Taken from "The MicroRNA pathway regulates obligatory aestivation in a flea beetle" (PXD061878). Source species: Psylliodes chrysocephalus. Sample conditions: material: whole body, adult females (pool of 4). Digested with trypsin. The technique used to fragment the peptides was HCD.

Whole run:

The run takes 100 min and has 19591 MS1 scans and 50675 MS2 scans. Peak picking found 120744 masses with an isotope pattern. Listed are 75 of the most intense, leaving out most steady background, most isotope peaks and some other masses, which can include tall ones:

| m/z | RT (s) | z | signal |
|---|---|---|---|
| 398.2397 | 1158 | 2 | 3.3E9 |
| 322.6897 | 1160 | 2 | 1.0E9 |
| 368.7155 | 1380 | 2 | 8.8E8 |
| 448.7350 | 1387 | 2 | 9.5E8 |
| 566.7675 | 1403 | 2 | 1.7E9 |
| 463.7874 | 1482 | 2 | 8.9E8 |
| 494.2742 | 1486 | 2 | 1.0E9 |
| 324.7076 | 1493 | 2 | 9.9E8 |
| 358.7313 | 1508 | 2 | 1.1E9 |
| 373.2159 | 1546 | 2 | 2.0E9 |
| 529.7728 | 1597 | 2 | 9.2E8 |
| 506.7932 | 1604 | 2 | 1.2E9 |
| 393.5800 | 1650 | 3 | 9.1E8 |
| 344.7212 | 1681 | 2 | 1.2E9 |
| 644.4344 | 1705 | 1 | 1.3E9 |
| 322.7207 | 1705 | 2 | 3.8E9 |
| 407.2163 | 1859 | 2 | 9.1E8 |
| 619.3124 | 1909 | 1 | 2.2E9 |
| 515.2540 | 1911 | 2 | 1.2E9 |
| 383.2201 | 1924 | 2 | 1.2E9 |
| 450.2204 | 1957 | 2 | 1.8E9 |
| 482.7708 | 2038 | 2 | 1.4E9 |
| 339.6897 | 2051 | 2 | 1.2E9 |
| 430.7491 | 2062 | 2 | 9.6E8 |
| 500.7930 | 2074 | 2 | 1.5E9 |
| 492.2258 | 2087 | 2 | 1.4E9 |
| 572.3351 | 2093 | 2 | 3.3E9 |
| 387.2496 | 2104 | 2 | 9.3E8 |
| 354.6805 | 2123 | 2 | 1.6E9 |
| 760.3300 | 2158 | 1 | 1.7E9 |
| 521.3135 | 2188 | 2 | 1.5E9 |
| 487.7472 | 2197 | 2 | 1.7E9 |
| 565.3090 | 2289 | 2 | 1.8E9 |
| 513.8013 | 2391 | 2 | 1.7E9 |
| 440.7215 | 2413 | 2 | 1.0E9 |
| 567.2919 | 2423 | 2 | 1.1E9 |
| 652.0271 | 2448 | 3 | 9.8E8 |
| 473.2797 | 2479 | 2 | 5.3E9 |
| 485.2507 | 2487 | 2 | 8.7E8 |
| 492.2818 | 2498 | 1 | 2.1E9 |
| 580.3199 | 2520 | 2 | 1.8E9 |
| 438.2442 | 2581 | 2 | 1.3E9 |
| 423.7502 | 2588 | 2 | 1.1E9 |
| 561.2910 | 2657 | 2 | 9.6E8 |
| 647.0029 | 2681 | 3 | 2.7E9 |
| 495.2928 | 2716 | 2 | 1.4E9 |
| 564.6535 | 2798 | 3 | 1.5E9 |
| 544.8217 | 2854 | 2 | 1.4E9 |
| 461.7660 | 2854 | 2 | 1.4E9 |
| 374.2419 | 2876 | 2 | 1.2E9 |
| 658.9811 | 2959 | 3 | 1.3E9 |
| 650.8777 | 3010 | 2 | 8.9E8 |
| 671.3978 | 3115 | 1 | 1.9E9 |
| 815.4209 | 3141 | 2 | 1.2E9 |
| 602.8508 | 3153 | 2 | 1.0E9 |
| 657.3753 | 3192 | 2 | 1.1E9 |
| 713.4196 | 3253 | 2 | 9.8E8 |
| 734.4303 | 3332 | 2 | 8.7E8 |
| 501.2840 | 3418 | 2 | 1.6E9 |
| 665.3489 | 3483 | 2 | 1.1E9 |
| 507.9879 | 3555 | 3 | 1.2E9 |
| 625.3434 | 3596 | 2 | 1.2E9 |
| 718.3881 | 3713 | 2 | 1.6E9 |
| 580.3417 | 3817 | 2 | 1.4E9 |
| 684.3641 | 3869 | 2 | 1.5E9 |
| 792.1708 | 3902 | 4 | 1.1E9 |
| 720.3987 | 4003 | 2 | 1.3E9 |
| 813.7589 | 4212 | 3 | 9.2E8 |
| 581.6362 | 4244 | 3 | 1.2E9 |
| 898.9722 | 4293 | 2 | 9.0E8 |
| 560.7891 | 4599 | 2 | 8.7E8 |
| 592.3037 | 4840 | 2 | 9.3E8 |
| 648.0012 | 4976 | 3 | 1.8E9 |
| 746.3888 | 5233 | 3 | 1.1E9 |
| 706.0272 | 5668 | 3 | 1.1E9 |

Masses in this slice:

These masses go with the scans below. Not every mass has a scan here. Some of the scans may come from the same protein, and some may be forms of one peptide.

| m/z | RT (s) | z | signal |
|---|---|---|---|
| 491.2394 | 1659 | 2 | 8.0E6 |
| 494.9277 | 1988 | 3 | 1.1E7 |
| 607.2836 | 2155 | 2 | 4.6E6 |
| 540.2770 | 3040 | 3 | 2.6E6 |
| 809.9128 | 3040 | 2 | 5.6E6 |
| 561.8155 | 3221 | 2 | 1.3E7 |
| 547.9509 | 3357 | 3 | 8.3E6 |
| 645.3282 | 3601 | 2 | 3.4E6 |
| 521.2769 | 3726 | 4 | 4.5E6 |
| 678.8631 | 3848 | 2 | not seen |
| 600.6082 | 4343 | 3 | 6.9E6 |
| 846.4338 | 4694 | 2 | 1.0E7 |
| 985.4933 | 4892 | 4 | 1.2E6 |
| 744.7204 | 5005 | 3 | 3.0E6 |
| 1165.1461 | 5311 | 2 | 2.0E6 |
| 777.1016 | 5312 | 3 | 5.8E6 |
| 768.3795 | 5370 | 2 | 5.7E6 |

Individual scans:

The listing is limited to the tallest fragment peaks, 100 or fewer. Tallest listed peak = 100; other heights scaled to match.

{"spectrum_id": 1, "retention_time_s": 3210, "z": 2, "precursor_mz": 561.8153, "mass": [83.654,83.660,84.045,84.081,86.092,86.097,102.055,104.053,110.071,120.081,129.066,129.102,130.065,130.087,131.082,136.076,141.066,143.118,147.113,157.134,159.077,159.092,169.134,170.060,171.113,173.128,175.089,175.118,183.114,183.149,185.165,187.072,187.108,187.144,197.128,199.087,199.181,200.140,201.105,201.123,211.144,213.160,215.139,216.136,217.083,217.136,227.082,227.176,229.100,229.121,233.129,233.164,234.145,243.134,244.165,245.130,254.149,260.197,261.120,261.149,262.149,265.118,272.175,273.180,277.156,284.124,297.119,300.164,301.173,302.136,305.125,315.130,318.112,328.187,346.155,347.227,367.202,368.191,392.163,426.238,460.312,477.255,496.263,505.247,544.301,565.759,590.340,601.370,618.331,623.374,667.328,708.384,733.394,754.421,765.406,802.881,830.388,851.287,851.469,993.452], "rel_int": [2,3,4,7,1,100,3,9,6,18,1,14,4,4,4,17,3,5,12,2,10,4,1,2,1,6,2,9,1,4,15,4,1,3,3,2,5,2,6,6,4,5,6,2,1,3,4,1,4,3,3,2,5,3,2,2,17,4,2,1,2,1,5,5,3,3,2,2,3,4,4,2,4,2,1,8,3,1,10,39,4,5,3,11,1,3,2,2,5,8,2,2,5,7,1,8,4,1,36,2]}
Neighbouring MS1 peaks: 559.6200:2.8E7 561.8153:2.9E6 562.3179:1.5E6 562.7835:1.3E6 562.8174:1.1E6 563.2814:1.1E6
What each peak is: 86.097 [Imm-L/I]; 426.238 [y7^2]; 851.469 [y7]; 136.076 [Imm-Y]; 254.149 [b3-H2O]; 129.102 [y1-H2O]; 147.113 [y1]; 505.247 [int(LPMY)]; 392.163 [int(PMY)]; 159.077 [b2]; 104.053 [Imm-M]; 623.374 [y5]; 347.227 [y3]; 754.421 [y6]; 84.081 [Imm-K-NH3]; 201.105 [int(PM-CO)]; 173.128 [int(SL-CO)]; 201.123 [int(SL)]; 618.331 [int(PMYLL)]; 234.145 [y2]; 199.181 [int(LL-CO)]; 229.100 [int(PM)]; 130.087 [y1-NH3]; 211.144 [int(LP)]; 183.149 [int(LP-CO)]; 460.312 [y4]; 131.082 [a2]; 277.156 [int(YL)]; 141.066 [b2-H2O]; 216.136 [y2-H2O]; 244.165 [a3]; 227.176 [int(LL)]; 183.114 [int(SL-H2O)]
Interpretation: ASLPMYLLSK
Estimated confidence: secure, 99%
From: Asparagine synthetase [glutamine-hydrolyzing] (PSYICH_LOCUS772, A0A9P0CJG6)

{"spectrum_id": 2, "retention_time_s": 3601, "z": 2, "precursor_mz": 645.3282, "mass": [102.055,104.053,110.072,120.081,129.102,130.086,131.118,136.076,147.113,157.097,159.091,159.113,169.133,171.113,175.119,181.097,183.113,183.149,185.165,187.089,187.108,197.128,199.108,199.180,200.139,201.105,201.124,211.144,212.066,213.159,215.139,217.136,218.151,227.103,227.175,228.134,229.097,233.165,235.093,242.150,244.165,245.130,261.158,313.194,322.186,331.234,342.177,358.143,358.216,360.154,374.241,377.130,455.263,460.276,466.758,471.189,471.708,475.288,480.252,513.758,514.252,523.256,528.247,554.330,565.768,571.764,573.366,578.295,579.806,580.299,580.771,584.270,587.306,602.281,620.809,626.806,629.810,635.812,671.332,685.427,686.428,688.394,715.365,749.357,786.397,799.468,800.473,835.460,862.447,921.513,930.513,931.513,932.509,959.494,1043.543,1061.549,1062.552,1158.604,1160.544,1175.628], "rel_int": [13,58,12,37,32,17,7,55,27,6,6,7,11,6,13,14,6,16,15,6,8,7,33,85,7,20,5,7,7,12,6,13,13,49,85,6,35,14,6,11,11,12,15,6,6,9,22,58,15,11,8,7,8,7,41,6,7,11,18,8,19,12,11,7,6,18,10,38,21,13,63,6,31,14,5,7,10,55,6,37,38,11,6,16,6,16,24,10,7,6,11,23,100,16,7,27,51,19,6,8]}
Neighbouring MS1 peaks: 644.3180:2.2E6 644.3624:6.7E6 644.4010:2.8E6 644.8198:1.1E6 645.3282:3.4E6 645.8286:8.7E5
What each peak is: 932.509 [y8]; 104.053 [Imm-M]; 358.143 [b3]; 466.758 [y8^2]; 120.081 [Imm-F]; 129.102 [y1-H2O]; 147.113 [y1]; 1061.549 [y9]; 579.806 [y10^2]; 201.105 [a2]; 1158.604 [y10]; 130.086 [y1-NH3]; 602.281 [int(PFDLE)]; 218.151 [y2]; 102.055 [Imm-E]; 360.154 [int(PFD)]; 688.394 [y6]; 835.460 [y7]; 573.366 [y5]; 331.234 [y3]; 200.139 [y2-H2O]; 460.276 [y4]; 1043.543 [y9-H2O]; 715.365 [int(PFDLEL)]; 201.124 [y2-NH3]
Interpretation: MPEPFDLELAK
Estimated confidence: secure, 99%
From: Asparagine synthetase [glutamine-hydrolyzing] (PSYICH_LOCUS772, A0A9P0CJG6)
Probably co-isolated: ILMMNPLTNLK/2 at m/z 644.36, with 227.175 [b2]; 358.216 [b3]; 374.241 [y3]; 475.288 [y4]; 685.427 [y6]; 799.468 [y7]; 930.513 [y8]

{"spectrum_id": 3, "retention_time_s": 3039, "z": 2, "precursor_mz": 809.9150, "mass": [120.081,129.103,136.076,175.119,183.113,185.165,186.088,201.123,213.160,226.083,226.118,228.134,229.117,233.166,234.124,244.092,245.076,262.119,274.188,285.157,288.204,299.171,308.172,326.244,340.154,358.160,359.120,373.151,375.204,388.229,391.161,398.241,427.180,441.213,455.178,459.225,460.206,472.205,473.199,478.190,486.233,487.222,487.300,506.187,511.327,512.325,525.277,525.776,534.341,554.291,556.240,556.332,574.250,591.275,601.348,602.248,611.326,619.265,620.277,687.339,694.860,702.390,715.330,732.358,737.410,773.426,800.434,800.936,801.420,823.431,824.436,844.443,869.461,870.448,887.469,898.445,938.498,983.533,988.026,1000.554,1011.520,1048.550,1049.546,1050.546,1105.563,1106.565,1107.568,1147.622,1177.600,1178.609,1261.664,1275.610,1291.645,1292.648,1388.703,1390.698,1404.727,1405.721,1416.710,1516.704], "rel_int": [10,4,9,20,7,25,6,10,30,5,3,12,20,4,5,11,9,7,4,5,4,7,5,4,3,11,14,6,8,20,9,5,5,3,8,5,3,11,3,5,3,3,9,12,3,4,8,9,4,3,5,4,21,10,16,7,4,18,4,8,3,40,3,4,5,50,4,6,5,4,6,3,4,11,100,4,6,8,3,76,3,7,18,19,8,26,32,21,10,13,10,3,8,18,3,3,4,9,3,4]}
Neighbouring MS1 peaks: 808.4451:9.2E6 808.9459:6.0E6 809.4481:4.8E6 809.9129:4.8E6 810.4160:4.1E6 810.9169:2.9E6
What each peak is: 887.469 [y8]; 1000.554 [y9]; 773.426 [y7]; 702.390 [y6]; 1147.622 [y10]; 175.119 [y1]; 388.229 [y3]; 229.117 [b2]; 619.265 [b5]; 601.348 [y5]; 359.120 [int(DEN)]; 506.187 [int(DENF)]; 228.134 [int(LN)]; 358.160 [b3]; 244.092 [int(EN)]; 472.205 [b4]; 870.448 [y8-NH3]; 591.275 [a5]; 1261.664 [y11]; 201.123 [a2]; 120.081 [Imm-F]; 245.076 [int(DE)]; 391.161 [int(ENF)]; 487.300 [y4]; 983.533 [y9-NH3]; 375.204 [int(NFL)]; 687.339 [y12-NH3^2]; 455.178 [b4-NH3]; 299.171 [int(LNA)]; 602.248 [b5-NH3]; 262.119 [int(NF)]; 373.151 [int(ENF-H2O)]; 186.088 [int(NA)]; 234.124 [int(NF-CO)]; 226.083 [int(EN-H2O)]; 274.188 [y2]; 732.358 [b6]; 869.461 [y8-H2O]; 1390.698 [y12]; 715.330 [b6-NH3]; 340.154 [b3-H2O]
Interpretation: LDENFLNATNVNVR
Estimated confidence: secure, 99%
From: Fatty acyl-CoA reductase (PSYICH_LOCUS10448, A0A9P0D440)

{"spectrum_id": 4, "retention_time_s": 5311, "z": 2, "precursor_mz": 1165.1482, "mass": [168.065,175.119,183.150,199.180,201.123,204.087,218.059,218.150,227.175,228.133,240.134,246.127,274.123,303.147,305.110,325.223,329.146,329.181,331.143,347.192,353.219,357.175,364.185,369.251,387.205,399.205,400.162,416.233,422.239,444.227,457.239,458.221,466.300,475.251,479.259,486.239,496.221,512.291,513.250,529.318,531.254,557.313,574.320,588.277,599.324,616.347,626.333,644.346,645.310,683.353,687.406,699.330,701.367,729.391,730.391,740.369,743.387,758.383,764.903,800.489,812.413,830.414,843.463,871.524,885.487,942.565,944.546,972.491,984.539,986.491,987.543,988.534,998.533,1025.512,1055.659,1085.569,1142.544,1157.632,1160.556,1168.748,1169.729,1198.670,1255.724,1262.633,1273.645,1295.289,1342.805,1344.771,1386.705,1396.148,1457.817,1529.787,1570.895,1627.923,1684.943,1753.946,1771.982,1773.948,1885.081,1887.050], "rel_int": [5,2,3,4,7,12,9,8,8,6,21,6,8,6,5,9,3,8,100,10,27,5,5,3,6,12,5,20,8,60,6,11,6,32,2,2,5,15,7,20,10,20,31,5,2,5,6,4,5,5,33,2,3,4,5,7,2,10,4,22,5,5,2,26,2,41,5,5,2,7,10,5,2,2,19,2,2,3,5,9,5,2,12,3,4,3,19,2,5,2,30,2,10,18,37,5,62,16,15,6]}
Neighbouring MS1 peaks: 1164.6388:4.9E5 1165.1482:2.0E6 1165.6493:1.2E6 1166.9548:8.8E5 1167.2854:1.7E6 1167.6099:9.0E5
What each peak is: 331.143 [b3]; 1771.982 [y18]; 444.227 [b4]; 942.565 [y9]; 1684.943 [y17]; 687.406 [y6]; 475.251 [y4]; 574.320 [y5]; 1457.817 [y14]; 871.524 [y8]; 800.489 [y7]; 416.233 [a4]; 557.313 [b5]; 529.318 [a5]; 1055.659 [y10]; 1342.805 [y13]; 1627.923 [y16]; 1885.081 [y19]; 458.221 [y4-NH3]; 347.192 [y3]; 1570.895 [y15]; 758.383 [b8]; 1168.748 [y11]; 218.059 [int(GC[Carbamidomethyl])]; 329.181 [y3-H2O]; 274.123 [int(C[Carbamidomethyl]L)]; 218.150 [y2]; 227.175 [int(LL)]; 201.123 [y2-NH3]; 986.491 [b10]; 740.369 [b8-H2O]; 303.147 [a3]; 246.127 [int(C[Carbamidomethyl]L-CO)]; 228.133 [int(VQ)]; 626.333 [b6-H2O]; 387.205 [int(C[Carbamidomethyl]LL)]; 457.239 [y4-H2O]; 616.347 [a6]; 1386.705 [b14]; 1160.556 [b12]; 1753.946 [y18-H2O]; 730.391 [a8]; 683.353 [b7-H2O]; 357.175 [int(VQE)]; 199.180 [int(LL-CO)]; 644.346 [b6]; 1273.645 [b13]; 329.146 [int(QEA)]; 369.251 [int(LIAA)]; 701.367 [b7]; 1142.544 [b12-H2O]
Interpretation: IGC[Carbamidomethyl]LLSGGLDSSLIAALLVQEAK at M+1
Estimated confidence: secure, 99%
From: Asparagine synthetase [glutamine-hydrolyzing] (PSYICH_LOCUS772, A0A9P0CJG6)

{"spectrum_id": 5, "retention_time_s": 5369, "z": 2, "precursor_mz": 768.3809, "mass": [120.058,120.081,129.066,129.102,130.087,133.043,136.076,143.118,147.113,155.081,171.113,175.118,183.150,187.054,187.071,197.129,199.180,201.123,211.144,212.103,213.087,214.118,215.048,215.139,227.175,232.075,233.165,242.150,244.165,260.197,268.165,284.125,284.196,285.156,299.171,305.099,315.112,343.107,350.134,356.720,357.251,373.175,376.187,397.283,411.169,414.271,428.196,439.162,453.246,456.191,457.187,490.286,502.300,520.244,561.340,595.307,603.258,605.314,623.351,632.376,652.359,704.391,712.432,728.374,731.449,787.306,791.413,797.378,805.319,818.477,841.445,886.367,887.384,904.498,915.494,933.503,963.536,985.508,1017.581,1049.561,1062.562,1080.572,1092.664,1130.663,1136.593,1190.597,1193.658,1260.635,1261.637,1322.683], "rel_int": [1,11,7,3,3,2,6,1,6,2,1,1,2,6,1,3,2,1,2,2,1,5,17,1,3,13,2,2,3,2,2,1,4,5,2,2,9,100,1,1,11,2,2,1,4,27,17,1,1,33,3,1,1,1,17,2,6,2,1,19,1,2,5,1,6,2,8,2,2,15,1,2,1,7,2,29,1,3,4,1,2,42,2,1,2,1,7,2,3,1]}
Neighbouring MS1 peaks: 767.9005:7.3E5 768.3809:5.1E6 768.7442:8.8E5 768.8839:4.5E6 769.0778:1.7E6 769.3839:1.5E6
What each peak is: 343.107 [b3]; 1080.572 [y10]; 456.191 [b4]; 933.503 [y9]; 414.271 [y4]; 632.376 [y6]; 215.048 [b2]; 561.340 [y5]; 428.196 [a4]; 818.477 [y8]; 357.251 [y3]; 120.081 [Imm-F]; 315.112 [a3]; 1193.658 [y11]; 603.258 [b5]; 147.113 [y1]; 731.449 [y7]; 187.054 [a2]; 129.102 [y1-H2O]; 130.087 [y1-NH3]; 1062.562 [y10-H2O]; 183.150 [int(PL-CO)]; 268.165 [int(GPL)]; 787.306 [b7-H2O]; 376.187 [int(IFD)]; 155.081 [int(GP)]; 915.494 [y9-H2O]; 260.197 [y2]; 242.150 [int(QI)]; 211.144 [int(PL)]; 805.319 [b7]; 439.162 [b4-NH3]; 350.134 [int(FDS)]; 171.113 [int(VA)]; 652.359 [y12-H2O^2]; 143.118 [int(VA-CO)]
Interpretation: C[Pyro-carbamidomethyl]AQIFDSVAFGPLK
Estimated confidence: favoured, 75%
From: Fatty acyl-CoA reductase (PSYICH_LOCUS10448, A0A9P0D440), if the peptide is right

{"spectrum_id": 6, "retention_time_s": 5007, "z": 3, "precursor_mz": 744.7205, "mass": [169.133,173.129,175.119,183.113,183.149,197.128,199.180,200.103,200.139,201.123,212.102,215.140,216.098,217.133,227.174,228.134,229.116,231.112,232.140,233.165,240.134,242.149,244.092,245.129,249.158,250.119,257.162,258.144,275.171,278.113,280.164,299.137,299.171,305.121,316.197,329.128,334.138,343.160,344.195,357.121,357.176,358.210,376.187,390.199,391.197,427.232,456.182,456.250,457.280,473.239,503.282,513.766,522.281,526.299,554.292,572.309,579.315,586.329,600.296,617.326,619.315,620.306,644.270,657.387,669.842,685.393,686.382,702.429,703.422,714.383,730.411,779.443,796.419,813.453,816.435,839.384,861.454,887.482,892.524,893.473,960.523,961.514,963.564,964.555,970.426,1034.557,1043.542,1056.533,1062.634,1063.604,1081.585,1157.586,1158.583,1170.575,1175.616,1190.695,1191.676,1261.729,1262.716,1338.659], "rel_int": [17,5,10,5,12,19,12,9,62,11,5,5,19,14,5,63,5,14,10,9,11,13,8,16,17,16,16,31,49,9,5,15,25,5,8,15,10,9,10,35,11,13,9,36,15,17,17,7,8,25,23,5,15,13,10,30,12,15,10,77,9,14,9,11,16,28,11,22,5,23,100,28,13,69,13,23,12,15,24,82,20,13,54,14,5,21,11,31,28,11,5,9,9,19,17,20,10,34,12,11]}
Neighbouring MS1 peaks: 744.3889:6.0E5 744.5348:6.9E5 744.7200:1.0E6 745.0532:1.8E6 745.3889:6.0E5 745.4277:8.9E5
What each peak is: 730.411 [y6]; 893.473 [y7]; 617.326 [y5]; 813.453 [b7]; 275.171 [y2]; 390.199 [y3]; 258.144 [y2-NH3]; 1056.533 [y8]; 572.309 [b5]; 685.393 [b6]; 473.239 [int(PFLD)]; 503.282 [y4]; 714.383 [int(PFLDLQ)]; 960.523 [b8]; 1170.575 [y9]; 197.128 [b2]; 1175.616 [b10]; 169.133 [a2]; 257.162 [y2-H2O]; 391.197 [int(YLN)]; 358.210 [int(PFL)]; 796.419 [b7-NH3]; 1043.542 [b9-H2O]; 1338.659 [b11]; 357.176 [int(DLQ)]; 600.296 [y5-NH3]; 344.195 [b3]; 554.292 [b5-H2O]; 376.187 [int(FLD)]; 1158.583 [b10-NH3]; 1157.586 [b10-H2O]; 343.160 [int(NLD)]; 457.280 [b4]; 316.197 [a3]
Interpretation: VPFLDLQFTNYYLNLDQK at M+1
Estimated confidence: secure, 99%
From: Asparagine synthetase [glutamine-hydrolyzing] (PSYICH_LOCUS772, A0A9P0CJG6)

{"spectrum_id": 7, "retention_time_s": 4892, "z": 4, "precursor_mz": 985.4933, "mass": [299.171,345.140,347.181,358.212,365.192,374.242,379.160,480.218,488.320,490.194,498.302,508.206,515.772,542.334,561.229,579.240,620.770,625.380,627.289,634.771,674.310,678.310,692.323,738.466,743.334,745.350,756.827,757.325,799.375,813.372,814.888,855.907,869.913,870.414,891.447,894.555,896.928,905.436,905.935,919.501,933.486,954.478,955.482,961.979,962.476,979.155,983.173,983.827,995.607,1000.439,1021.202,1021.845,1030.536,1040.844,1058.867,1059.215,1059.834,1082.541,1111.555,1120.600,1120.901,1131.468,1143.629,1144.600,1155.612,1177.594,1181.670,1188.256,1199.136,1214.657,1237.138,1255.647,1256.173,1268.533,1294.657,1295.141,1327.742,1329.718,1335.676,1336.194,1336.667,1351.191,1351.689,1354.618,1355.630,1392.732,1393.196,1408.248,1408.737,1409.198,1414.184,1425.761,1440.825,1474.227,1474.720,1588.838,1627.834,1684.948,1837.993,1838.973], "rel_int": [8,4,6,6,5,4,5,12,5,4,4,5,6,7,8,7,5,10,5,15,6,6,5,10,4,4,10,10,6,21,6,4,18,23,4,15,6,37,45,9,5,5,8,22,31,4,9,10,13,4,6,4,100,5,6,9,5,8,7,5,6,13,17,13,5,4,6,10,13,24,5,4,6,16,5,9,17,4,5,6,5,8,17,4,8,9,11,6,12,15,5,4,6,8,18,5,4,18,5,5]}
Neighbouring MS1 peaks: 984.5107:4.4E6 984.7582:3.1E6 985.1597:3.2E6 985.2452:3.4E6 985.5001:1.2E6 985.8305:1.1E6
What each peak is: 1474.720 [y25^2 iso1]; 894.555 [y8]; 995.607 [y9]; 1199.136 [y21^2]; 1408.737 [y12-NH3]; 738.466 [y6]; 625.380 [y5]; 919.501 [y16^2]; 983.173 [y25^3]; 1474.227 [y25^2]; 1082.541 [y28^3]; 561.229 [b6-H2O]; 579.240 [b6]; 1058.867 [y27^3]; 1181.670 [y10]; 674.310 [b7-H2O]; 1155.612 [y20^2]; 692.323 [b7]; 1335.676 [y23^2]; 1837.993 [y16]; 488.320 [y4]; 508.206 [b5]; 490.194 [b5-H2O]; 745.350 [b8-H2O]; 1177.594 [y31^3]; 1425.761 [y12]; 1627.834 [y14]; 498.302 [y9^2]; 1255.647 [y22^2]
Interpretation: GDAYTALANIYNC[Carbamidomethyl]ISSQEKPITTDEWTGVIHTVLR at M+2
Estimated confidence: favoured, 65%
Alternative assignments: GDAYTALANIYN[Deamidated]C[Carbamidomethyl]ISSQEKPITTDEWTGVIHTVLR at M+1 (outside chance, 30%)
The 1 Da shift has two readings: isotope or deamidation.
From: Fatty acyl-CoA reductase (PSYICH_LOCUS10448, A0A9P0D440)

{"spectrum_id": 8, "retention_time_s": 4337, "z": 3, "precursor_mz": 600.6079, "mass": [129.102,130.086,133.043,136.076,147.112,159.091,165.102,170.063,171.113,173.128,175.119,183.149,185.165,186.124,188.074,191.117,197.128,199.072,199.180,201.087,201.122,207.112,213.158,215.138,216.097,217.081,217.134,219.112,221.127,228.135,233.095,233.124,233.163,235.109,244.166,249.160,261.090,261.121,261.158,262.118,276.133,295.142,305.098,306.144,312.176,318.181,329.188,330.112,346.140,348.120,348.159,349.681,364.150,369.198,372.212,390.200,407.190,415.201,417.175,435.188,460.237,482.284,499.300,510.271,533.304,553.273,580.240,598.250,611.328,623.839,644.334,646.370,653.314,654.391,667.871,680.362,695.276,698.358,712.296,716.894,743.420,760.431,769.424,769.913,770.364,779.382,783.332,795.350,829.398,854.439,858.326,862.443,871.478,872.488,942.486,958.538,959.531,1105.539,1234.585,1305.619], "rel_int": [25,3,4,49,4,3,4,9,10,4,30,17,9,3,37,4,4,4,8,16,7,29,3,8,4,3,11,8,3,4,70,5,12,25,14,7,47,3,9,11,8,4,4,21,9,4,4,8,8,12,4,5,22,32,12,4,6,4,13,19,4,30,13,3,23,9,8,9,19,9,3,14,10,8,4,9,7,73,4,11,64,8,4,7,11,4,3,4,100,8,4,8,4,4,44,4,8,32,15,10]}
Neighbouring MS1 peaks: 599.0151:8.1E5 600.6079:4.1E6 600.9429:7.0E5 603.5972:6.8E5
What each peak is: 829.398 [y7]; 698.358 [y6]; 233.095 [a2]; 136.076 [Imm-Y]; 261.090 [b2]; 942.486 [y8]; 1105.539 [y9]; 369.198 [y3]; 482.284 [y4]; 175.119 [y1]; 207.112 [int(SF-CO)]; 235.109 [int(SF)]; 364.150 [int(ESF)]; 306.144 [int(SFA)]; 611.328 [y5]; 435.188 [int(ESFA)]; 201.087 [int(AE)]; 1234.585 [y10]; 348.120 [b3]; 770.364 [y13^2]; 1305.619 [y11]; 653.314 [y11^2]; 171.113 [int(IG)]; 553.273 [y9^2]; 312.176 [y2]; 219.112 [int(FA)]; 330.112 [b3-H2O]; 346.140 [int(ESF-H2O)]; 695.276 [b6]; 349.681 [y6^2]; 191.117 [int(FA-CO)]; 858.326 [b7]; 415.201 [y7^2]; 199.072 [int(ES-H2O)]; 217.081 [int(ES)]
Interpretation: MESFAEYIMSEIGHR
Estimated confidence: secure, 99%
From: Nucleoside phosphorylase domain-containing protein (PSYICH_LOCUS11801, A0A9P0D0Z7)

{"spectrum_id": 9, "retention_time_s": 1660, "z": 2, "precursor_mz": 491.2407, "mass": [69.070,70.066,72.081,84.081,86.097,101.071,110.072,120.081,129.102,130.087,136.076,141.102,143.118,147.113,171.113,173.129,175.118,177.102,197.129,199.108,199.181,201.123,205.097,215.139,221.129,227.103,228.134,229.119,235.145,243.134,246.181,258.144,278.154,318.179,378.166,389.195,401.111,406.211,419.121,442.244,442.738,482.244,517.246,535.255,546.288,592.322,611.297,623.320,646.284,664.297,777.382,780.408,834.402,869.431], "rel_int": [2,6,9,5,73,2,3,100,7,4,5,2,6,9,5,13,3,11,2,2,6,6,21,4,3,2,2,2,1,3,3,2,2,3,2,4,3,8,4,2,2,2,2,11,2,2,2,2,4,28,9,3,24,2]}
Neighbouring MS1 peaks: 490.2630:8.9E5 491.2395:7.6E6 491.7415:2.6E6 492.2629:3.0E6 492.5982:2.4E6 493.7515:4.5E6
What each peak is: 120.081 [Imm-F]; 86.097 [Imm-L/I]; 664.297 [y5]; 834.402 [y7]; 205.097 [b2]; 177.102 [a2]; 535.255 [y4]; 72.081 [Imm-V]; 147.113 [y1]; 777.382 [y6]; 406.211 [y3]; 129.102 [y1-H2O]; 143.118 [int(GI-CO)]; 171.113 [int(GI)]; 84.081 [Imm-K-NH3]; 215.139 [int(IE-CO)]; 389.195 [y6^2]; 130.087 [y1-NH3]; 419.121 [int(EEC[Carbamidomethyl])]; 646.284 [y5-H2O]; 246.181 [y2]; 318.179 [b3]; 401.111 [int(EEC[Carbamidomethyl]-H2O)]; 243.134 [int(IE)]; 517.246 [y4-H2O]
Interpretation: FGIEEC[Carbamidomethyl]VK
Estimated confidence: secure, 99%
From: Asparagine synthetase [glutamine-hydrolyzing] (PSYICH_LOCUS772, A0A9P0CJG6)

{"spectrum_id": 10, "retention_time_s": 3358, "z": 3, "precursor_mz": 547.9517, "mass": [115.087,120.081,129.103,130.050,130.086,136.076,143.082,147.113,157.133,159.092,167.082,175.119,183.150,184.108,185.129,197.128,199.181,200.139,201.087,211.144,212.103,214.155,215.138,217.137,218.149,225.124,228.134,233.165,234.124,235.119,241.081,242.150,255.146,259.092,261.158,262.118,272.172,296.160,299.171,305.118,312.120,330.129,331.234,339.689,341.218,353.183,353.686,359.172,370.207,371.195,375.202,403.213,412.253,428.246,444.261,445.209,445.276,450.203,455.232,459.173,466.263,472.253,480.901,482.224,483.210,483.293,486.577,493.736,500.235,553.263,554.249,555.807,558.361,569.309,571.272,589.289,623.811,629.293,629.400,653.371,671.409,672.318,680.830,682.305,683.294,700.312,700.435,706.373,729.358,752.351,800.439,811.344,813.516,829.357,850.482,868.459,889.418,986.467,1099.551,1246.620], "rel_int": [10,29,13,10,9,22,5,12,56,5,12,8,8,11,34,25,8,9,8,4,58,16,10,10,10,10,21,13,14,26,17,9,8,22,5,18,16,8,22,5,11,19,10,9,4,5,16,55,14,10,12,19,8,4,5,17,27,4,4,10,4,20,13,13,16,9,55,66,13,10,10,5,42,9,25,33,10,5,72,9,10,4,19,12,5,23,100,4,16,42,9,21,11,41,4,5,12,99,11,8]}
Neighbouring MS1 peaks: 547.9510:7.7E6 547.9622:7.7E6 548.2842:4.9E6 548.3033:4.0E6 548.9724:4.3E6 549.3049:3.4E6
What each peak is: 986.467 [y7]; 493.736 [y7^2]; 157.133 [a2]; 486.577 [y11^3]; 359.172 [int(PNF)]; 752.351 [y5]; 185.129 [b2]; 589.289 [y4]; 120.081 [Imm-F]; 136.076 [Imm-Y]; 472.253 [int(PNFL)]; 680.830 [y10^2]; 403.213 [y3]; 445.209 [y6^2]; 272.172 [y2]; 729.358 [y11^2]; 889.418 [y6]; 375.202 [int(NFL)]; 1099.551 [y8]; 623.811 [y9^2]; 569.309 [int(PNFLP)]; 255.146 [y2-NH3]; 175.119 [y1]; 1246.620 [y9]; 159.092 [Imm-W]; 672.318 [y10-NH3^2]
Interpretation: LAPNFLPHYWMPR
Estimated confidence: secure, 99%
From: Asparagine synthetase [glutamine-hydrolyzing] (PSYICH_LOCUS772, A0A9P0CJG6)

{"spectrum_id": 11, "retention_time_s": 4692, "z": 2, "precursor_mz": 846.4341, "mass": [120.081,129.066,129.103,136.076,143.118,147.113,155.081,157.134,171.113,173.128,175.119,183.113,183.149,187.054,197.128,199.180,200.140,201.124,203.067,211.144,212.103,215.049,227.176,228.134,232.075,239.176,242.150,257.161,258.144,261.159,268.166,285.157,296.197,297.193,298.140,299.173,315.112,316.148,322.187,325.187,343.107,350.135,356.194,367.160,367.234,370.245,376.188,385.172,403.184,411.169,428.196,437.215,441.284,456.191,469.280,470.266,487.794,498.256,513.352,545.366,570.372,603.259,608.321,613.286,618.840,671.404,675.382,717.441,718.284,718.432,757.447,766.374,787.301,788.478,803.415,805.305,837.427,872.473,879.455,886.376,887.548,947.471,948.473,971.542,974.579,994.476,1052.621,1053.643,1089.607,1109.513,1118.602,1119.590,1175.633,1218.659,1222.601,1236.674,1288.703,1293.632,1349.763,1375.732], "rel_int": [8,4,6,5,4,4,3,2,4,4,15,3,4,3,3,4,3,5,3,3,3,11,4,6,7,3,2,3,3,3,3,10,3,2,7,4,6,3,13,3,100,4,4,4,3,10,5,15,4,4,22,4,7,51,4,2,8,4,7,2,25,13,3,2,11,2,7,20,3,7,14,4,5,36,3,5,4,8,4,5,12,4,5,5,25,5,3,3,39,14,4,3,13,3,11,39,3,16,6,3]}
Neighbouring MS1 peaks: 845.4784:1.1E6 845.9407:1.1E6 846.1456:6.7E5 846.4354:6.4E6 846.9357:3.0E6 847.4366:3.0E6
What each peak is: 343.107 [b3]; 456.191 [b4]; 1236.674 [y11]; 1089.607 [y10]; 788.478 [y7]; 974.579 [y9]; 570.372 [y5]; 428.196 [a4]; 717.441 [y6]; 175.119 [y1]; 603.259 [b5]; 887.548 [y8]; 618.840 [y11^2]; 215.049 [b2]; 487.794 [y9^2]; 120.081 [Imm-F]; 675.382 [y12^2]; 513.352 [y4]; 315.112 [a3]; 1349.763 [y12]; 886.376 [b8-H2O]; 376.188 [int(IFD)]; 787.301 [b7-H2O]; 837.427 [prec-H2O^2]; 183.149 [int(PL-CO)]; 143.118 [int(VA-CO)]; 171.113 [int(VA)]; 350.135 [int(FDS)]; 203.067 [int(DS)]; 211.144 [int(PL)]; 155.081 [int(GP)]; 718.284 [b6]; 261.159 [int(IF)]; 187.054 [a2]; 1218.659 [y11-H2O]; 258.144 [int(SVA)]; 268.166 [int(GPL)]; 242.150 [int(QI)]
Interpretation: C[Pyro-carbamidomethyl]AQIFDSVAFGPLKR
Estimated confidence: favoured, 75%
From: Fatty acyl-CoA reductase (PSYICH_LOCUS10448, A0A9P0D440), if the peptide is right

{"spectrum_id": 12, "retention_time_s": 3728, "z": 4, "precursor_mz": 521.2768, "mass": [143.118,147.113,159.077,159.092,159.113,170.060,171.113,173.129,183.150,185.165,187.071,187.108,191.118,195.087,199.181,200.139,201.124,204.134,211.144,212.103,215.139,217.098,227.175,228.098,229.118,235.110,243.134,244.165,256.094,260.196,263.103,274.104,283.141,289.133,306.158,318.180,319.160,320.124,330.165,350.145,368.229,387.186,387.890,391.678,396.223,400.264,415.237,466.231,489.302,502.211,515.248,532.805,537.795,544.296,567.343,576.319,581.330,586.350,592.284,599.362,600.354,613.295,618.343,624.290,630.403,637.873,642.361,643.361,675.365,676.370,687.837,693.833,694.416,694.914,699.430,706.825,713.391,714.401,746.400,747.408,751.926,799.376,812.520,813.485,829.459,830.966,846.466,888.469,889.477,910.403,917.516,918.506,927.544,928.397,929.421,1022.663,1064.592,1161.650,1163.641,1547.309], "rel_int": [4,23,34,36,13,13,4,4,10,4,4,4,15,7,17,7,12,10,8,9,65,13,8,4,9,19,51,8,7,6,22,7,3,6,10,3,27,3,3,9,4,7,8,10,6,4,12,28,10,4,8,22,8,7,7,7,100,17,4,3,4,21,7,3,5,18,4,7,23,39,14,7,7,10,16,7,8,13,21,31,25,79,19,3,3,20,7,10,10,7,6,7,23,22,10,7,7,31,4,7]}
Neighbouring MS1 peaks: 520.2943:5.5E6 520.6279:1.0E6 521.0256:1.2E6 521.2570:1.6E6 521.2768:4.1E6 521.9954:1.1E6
What each peak is: 581.330 [y9^2]; 159.092 [Imm-W]; 159.077 [b2]; 1161.650 [y9]; 751.926 [y12^2]; 147.113 [y1]; 927.544 [y7]; 532.805 [y8^2]; 830.966 [y14^2]; 812.520 [y6]; 637.873 [y10^2]; 586.350 [y4]; 699.430 [y5]; 694.914 [y11^2 iso1]; 888.469 [y15^2]; 350.145 [int(PHD)]; 244.165 [y2]; 387.890 [y9^3]; 694.416 [y11^2]; 1064.592 [y8]; 274.104 [int(DGT)]; 387.186 [int(GTDL)]; 256.094 [int(DGT-H2O)]; 400.264 [y3]; 330.165 [int(TDL)]; 320.124 [int(FDG)]
Interpretation: SAFDGTDLLPHDILWRPK at M+1
Estimated confidence: secure, 99%
From: Asparagine synthetase [glutamine-hydrolyzing] (PSYICH_LOCUS772, A0A9P0CJG6)

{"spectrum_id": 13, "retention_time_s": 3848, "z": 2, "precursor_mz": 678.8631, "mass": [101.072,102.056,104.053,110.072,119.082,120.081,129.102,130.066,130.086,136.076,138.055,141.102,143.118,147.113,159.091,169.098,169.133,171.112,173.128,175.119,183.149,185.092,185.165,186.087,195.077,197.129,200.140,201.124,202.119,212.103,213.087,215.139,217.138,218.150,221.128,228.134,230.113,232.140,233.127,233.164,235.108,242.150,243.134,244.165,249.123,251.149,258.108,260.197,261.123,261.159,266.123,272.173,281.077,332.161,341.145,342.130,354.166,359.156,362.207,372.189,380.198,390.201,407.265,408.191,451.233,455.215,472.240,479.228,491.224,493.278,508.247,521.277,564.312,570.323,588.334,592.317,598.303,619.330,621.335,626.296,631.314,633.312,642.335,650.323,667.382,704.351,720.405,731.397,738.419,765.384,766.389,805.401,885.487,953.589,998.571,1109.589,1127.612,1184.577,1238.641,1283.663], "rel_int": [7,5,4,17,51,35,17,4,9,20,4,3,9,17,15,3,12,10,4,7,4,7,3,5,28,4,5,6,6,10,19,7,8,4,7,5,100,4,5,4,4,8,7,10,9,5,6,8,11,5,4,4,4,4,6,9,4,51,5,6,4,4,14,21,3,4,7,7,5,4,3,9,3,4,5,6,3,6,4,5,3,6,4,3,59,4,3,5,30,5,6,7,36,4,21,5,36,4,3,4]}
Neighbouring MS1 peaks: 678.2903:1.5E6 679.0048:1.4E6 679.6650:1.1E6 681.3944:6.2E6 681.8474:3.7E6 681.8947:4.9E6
What each peak is: 230.113 [b2]; 667.382 [y5]; 359.156 [b3]; 885.487 [y7]; 1127.612 [y9]; 120.081 [Imm-F]; 738.419 [y6]; 998.571 [y8]; 408.191 [int(PYF)]; 136.076 [Imm-Y]; 213.087 [b2-NH3]; 129.102 [y1-H2O]; 147.113 [y1]; 407.265 [y3]; 261.123 [int(PY)]; 212.103 [b2-H2O]; 130.086 [y1-NH3]; 342.130 [b3-NH3]; 521.277 [int(PYFL)]; 260.197 [y2]; 479.228 [int(FAPY)]; 472.240 [b4]; 215.139 [int(EL-CO)]; 243.134 [int(EL)]; 101.072 [Imm-Q]; 202.119 [a2]; 341.145 [b3-H2O]; 258.108 [int(QE)]; 619.330 [y10-H2O^2]; 372.189 [int(ELF-H2O)]; 233.127 [int(PY-CO)]; 102.056 [Imm-E]; 261.159 [int(LF)]; 570.323 [y4]; 332.161 [int(APY)]; 455.215 [b4-NH3]; 233.164 [int(LF-CO)]; 390.201 [int(ELF)]; 1238.641 [y10-NH3]; 564.312 [y9^2]; 169.098 [int(AP)]; 141.102 [int(AP-CO)]
Interpretation: TQELFAPYFLK
Estimated confidence: secure, 99%
From: Fatty acyl-CoA reductase (PSYICH_LOCUS10448, A0A9P0D440)

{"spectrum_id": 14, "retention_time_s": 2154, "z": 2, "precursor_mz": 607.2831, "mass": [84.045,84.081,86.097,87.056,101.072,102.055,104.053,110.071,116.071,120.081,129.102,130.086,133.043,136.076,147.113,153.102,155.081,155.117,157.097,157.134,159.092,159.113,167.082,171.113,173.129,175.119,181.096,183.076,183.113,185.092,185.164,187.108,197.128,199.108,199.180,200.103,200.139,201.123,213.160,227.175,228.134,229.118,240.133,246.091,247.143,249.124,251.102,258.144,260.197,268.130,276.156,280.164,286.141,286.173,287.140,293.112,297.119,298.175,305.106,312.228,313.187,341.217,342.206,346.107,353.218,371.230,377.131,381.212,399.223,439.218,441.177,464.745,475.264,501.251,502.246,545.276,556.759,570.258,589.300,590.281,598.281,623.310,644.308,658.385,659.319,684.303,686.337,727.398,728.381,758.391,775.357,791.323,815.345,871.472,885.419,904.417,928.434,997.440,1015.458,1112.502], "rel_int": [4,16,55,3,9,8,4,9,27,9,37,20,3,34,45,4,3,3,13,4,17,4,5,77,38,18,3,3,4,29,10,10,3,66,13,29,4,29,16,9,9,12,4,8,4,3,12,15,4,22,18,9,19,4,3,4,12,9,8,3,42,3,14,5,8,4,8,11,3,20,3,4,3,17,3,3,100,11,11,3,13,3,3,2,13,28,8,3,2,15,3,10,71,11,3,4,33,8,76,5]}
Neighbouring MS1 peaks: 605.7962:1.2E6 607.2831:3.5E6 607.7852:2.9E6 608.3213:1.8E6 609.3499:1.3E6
What each peak is: 556.759 [y9^2]; 171.113 [a2]; 1015.458 [y8]; 815.345 [y6]; 199.108 [b2]; 86.097 [Imm-L/I]; 147.113 [y1]; 173.129 [int(SI-CO)]; 129.102 [y1-H2O]; 136.076 [Imm-Y]; 928.434 [y7]; 185.092 [int(PS)]; 201.123 [int(SI)]; 684.303 [y5]; 268.130 [b3-H2O]; 439.218 [y3]; 130.086 [y1-NH3]; 286.141 [b3]; 276.156 [y2]; 84.081 [Imm-K-NH3]; 258.144 [a3]; 157.097 [int(PS-CO)]; 598.281 [prec-H2O^2]; 381.212 [b4-H2O]; 570.258 [y4]; 280.164 [int(PSI-H2O)]; 298.175 [int(PSI)]; 246.091 [int(MN)]; 997.440 [y8-H2O]; 377.131 [int(MNM)]; 102.055 [Imm-E]; 1112.502 [y9]; 167.082 [int(PS-H2O)]; 84.045 [Imm-E-H2O]; 371.230 [a4]; 104.053 [Imm-M]; 183.113 [int(SI-H2O)]; 293.112 [int(YE)]; 181.096 [b2-H2O]; 399.223 [b4]; 644.308 [b6]; 87.056 [Imm-N]
Interpretation: TPSIMNMYEK
Estimated confidence: secure, 99%
From: Fatty acyl-CoA reductase (PSYICH_LOCUS10448, A0A9P0D440)

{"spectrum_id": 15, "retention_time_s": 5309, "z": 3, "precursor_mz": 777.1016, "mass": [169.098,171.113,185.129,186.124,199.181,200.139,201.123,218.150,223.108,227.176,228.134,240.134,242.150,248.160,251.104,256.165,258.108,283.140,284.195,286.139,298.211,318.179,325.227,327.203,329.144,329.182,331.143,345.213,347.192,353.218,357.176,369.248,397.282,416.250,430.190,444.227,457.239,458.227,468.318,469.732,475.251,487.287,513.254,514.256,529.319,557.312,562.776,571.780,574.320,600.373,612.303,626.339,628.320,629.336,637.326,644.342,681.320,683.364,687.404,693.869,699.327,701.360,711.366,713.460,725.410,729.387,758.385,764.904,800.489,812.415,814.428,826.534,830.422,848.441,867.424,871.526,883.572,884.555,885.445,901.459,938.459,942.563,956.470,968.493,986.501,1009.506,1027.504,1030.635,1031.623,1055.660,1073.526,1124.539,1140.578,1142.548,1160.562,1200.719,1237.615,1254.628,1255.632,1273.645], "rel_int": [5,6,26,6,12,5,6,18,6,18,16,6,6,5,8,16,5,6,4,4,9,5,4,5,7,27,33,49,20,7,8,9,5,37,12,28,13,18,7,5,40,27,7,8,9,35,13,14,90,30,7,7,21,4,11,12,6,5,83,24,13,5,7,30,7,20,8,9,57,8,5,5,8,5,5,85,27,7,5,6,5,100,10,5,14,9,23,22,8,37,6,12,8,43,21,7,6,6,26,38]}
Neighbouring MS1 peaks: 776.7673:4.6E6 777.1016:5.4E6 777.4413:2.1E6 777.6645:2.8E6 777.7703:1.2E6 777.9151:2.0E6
What each peak is: 942.563 [y9]; 574.320 [y5]; 871.526 [y8]; 687.404 [y6]; 800.489 [y7]; 1142.548 [b12-H2O]; 475.251 [y4]; 1273.645 [b13]; 557.312 [b5]; 331.143 [b3]; 444.227 [b4]; 329.182 [y3-H2O]; 185.129 [int(IA)]; 1255.632 [b13-H2O]; 1160.562 [b12]; 347.192 [y3]; 218.150 [y2]; 227.176 [int(LL)]; 458.227 [y4-NH3]; 256.165 [int(IAA)]; 228.134 [int(VQ)]; 986.501 [b10]; 457.239 [y4-H2O]; 644.342 [b6]; 199.181 [int(LL-CO)]; 369.248 [int(LIAA)]; 529.319 [a5]; 298.211 [int(LIA)]; 357.176 [int(VQE)]; 758.385 [b8]; 329.144 [int(QEA)]; 626.339 [b6-H2O]; 201.123 [y2-NH3]; 1073.526 [b11]; 171.113 [b2]; 258.108 [int(QE)]; 968.493 [b10-H2O]; 701.360 [b7]; 200.139 [y2-H2O]; 397.282 [int(ALLV)]; 286.139 [int(GLD)]
Interpretation: IGC[Carbamidomethyl]LLSGGLDSSLIAALLVQEAK at M+1
Estimated confidence: secure, 99%
From: Asparagine synthetase [glutamine-hydrolyzing] (PSYICH_LOCUS772, A0A9P0CJG6)

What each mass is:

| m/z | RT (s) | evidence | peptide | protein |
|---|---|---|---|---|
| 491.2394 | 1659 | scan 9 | FGIEEC[Carbamidomethyl]VK | Asparagine synthetase [glutamine-hydrolyzing] (A0A9P0CJG6) |
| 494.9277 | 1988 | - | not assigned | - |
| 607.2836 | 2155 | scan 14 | TPSIMNMYEK | Fatty acyl-CoA reductase (A0A9P0D440) |
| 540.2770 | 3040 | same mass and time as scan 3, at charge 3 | LDENFLNATNVNVR | Fatty acyl-CoA reductase (A0A9P0D440) |
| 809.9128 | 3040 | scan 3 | LDENFLNATNVNVR | Fatty acyl-CoA reductase (A0A9P0D440) |
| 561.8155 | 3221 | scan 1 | ASLPMYLLSK | Asparagine synthetase [glutamine-hydrolyzing] (A0A9P0CJG6) |
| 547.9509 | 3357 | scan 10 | LAPNFLPHYWMPR | Asparagine synthetase [glutamine-hydrolyzing] (A0A9P0CJG6) |
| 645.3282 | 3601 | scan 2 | MPEPFDLELAK | Asparagine synthetase [glutamine-hydrolyzing] (A0A9P0CJG6) |
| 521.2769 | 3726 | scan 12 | SAFDGTDLLPHDILWRPK at M+1 | Asparagine synthetase [glutamine-hydrolyzing] (A0A9P0CJG6) |
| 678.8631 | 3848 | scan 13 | TQELFAPYFLK | Fatty acyl-CoA reductase (A0A9P0D440) |
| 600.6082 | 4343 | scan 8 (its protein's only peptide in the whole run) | MESFAEYIMSEIGHR | Nucleoside phosphorylase domain-containing protein (A0A9P0D0Z7) (rests on one peptide) |
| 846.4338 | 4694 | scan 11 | C[Pyro-carbamidomethyl]AQIFDSVAFGPLKR (uncertain) | Fatty acyl-CoA reductase (A0A9P0D440), if the peptide is right |
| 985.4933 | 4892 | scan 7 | GDAYTALANIYNC[Carbamidomethyl]ISSQEKPITTDEWTGVIHTVLR at M+2 (uncertain) | Fatty acyl-CoA reductase (A0A9P0D440) |
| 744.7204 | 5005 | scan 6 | VPFLDLQFTNYYLNLDQK at M+1 | Asparagine synthetase [glutamine-hydrolyzing] (A0A9P0CJG6) |
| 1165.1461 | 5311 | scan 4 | IGC[Carbamidomethyl]LLSGGLDSSLIAALLVQEAK at M+1 | Asparagine synthetase [glutamine-hydrolyzing] (A0A9P0CJG6) |
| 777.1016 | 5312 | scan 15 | IGC[Carbamidomethyl]LLSGGLDSSLIAALLVQEAK at M+1 | Asparagine synthetase [glutamine-hydrolyzing] (A0A9P0CJG6) |
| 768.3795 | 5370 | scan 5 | C[Pyro-carbamidomethyl]AQIFDSVAFGPLK (uncertain) | Fatty acyl-CoA reductase (A0A9P0D440), if the peptide is right |

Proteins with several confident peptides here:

- Scans 1, 2, 4, 6, 9, 10, 12 and 15: 7 peptides of Asparagine synthetase [glutamine-hydrolyzing] (PSYICH_LOCUS772, A0A9P0CJG6). These scans cover residues 109-116, 251-273, 339-348, 416-433, 448-465, 491-501 and 528-540 of its 564 residues.
- Scans 3, 7, 13 and 14: 4 peptides of Fatty acyl-CoA reductase (PSYICH_LOCUS10448, A0A9P0D440). These scans cover residues 122-135, 306-340, 387-396 and 400-410 of its 505 residues. Scans 5 and 11 may belong here too.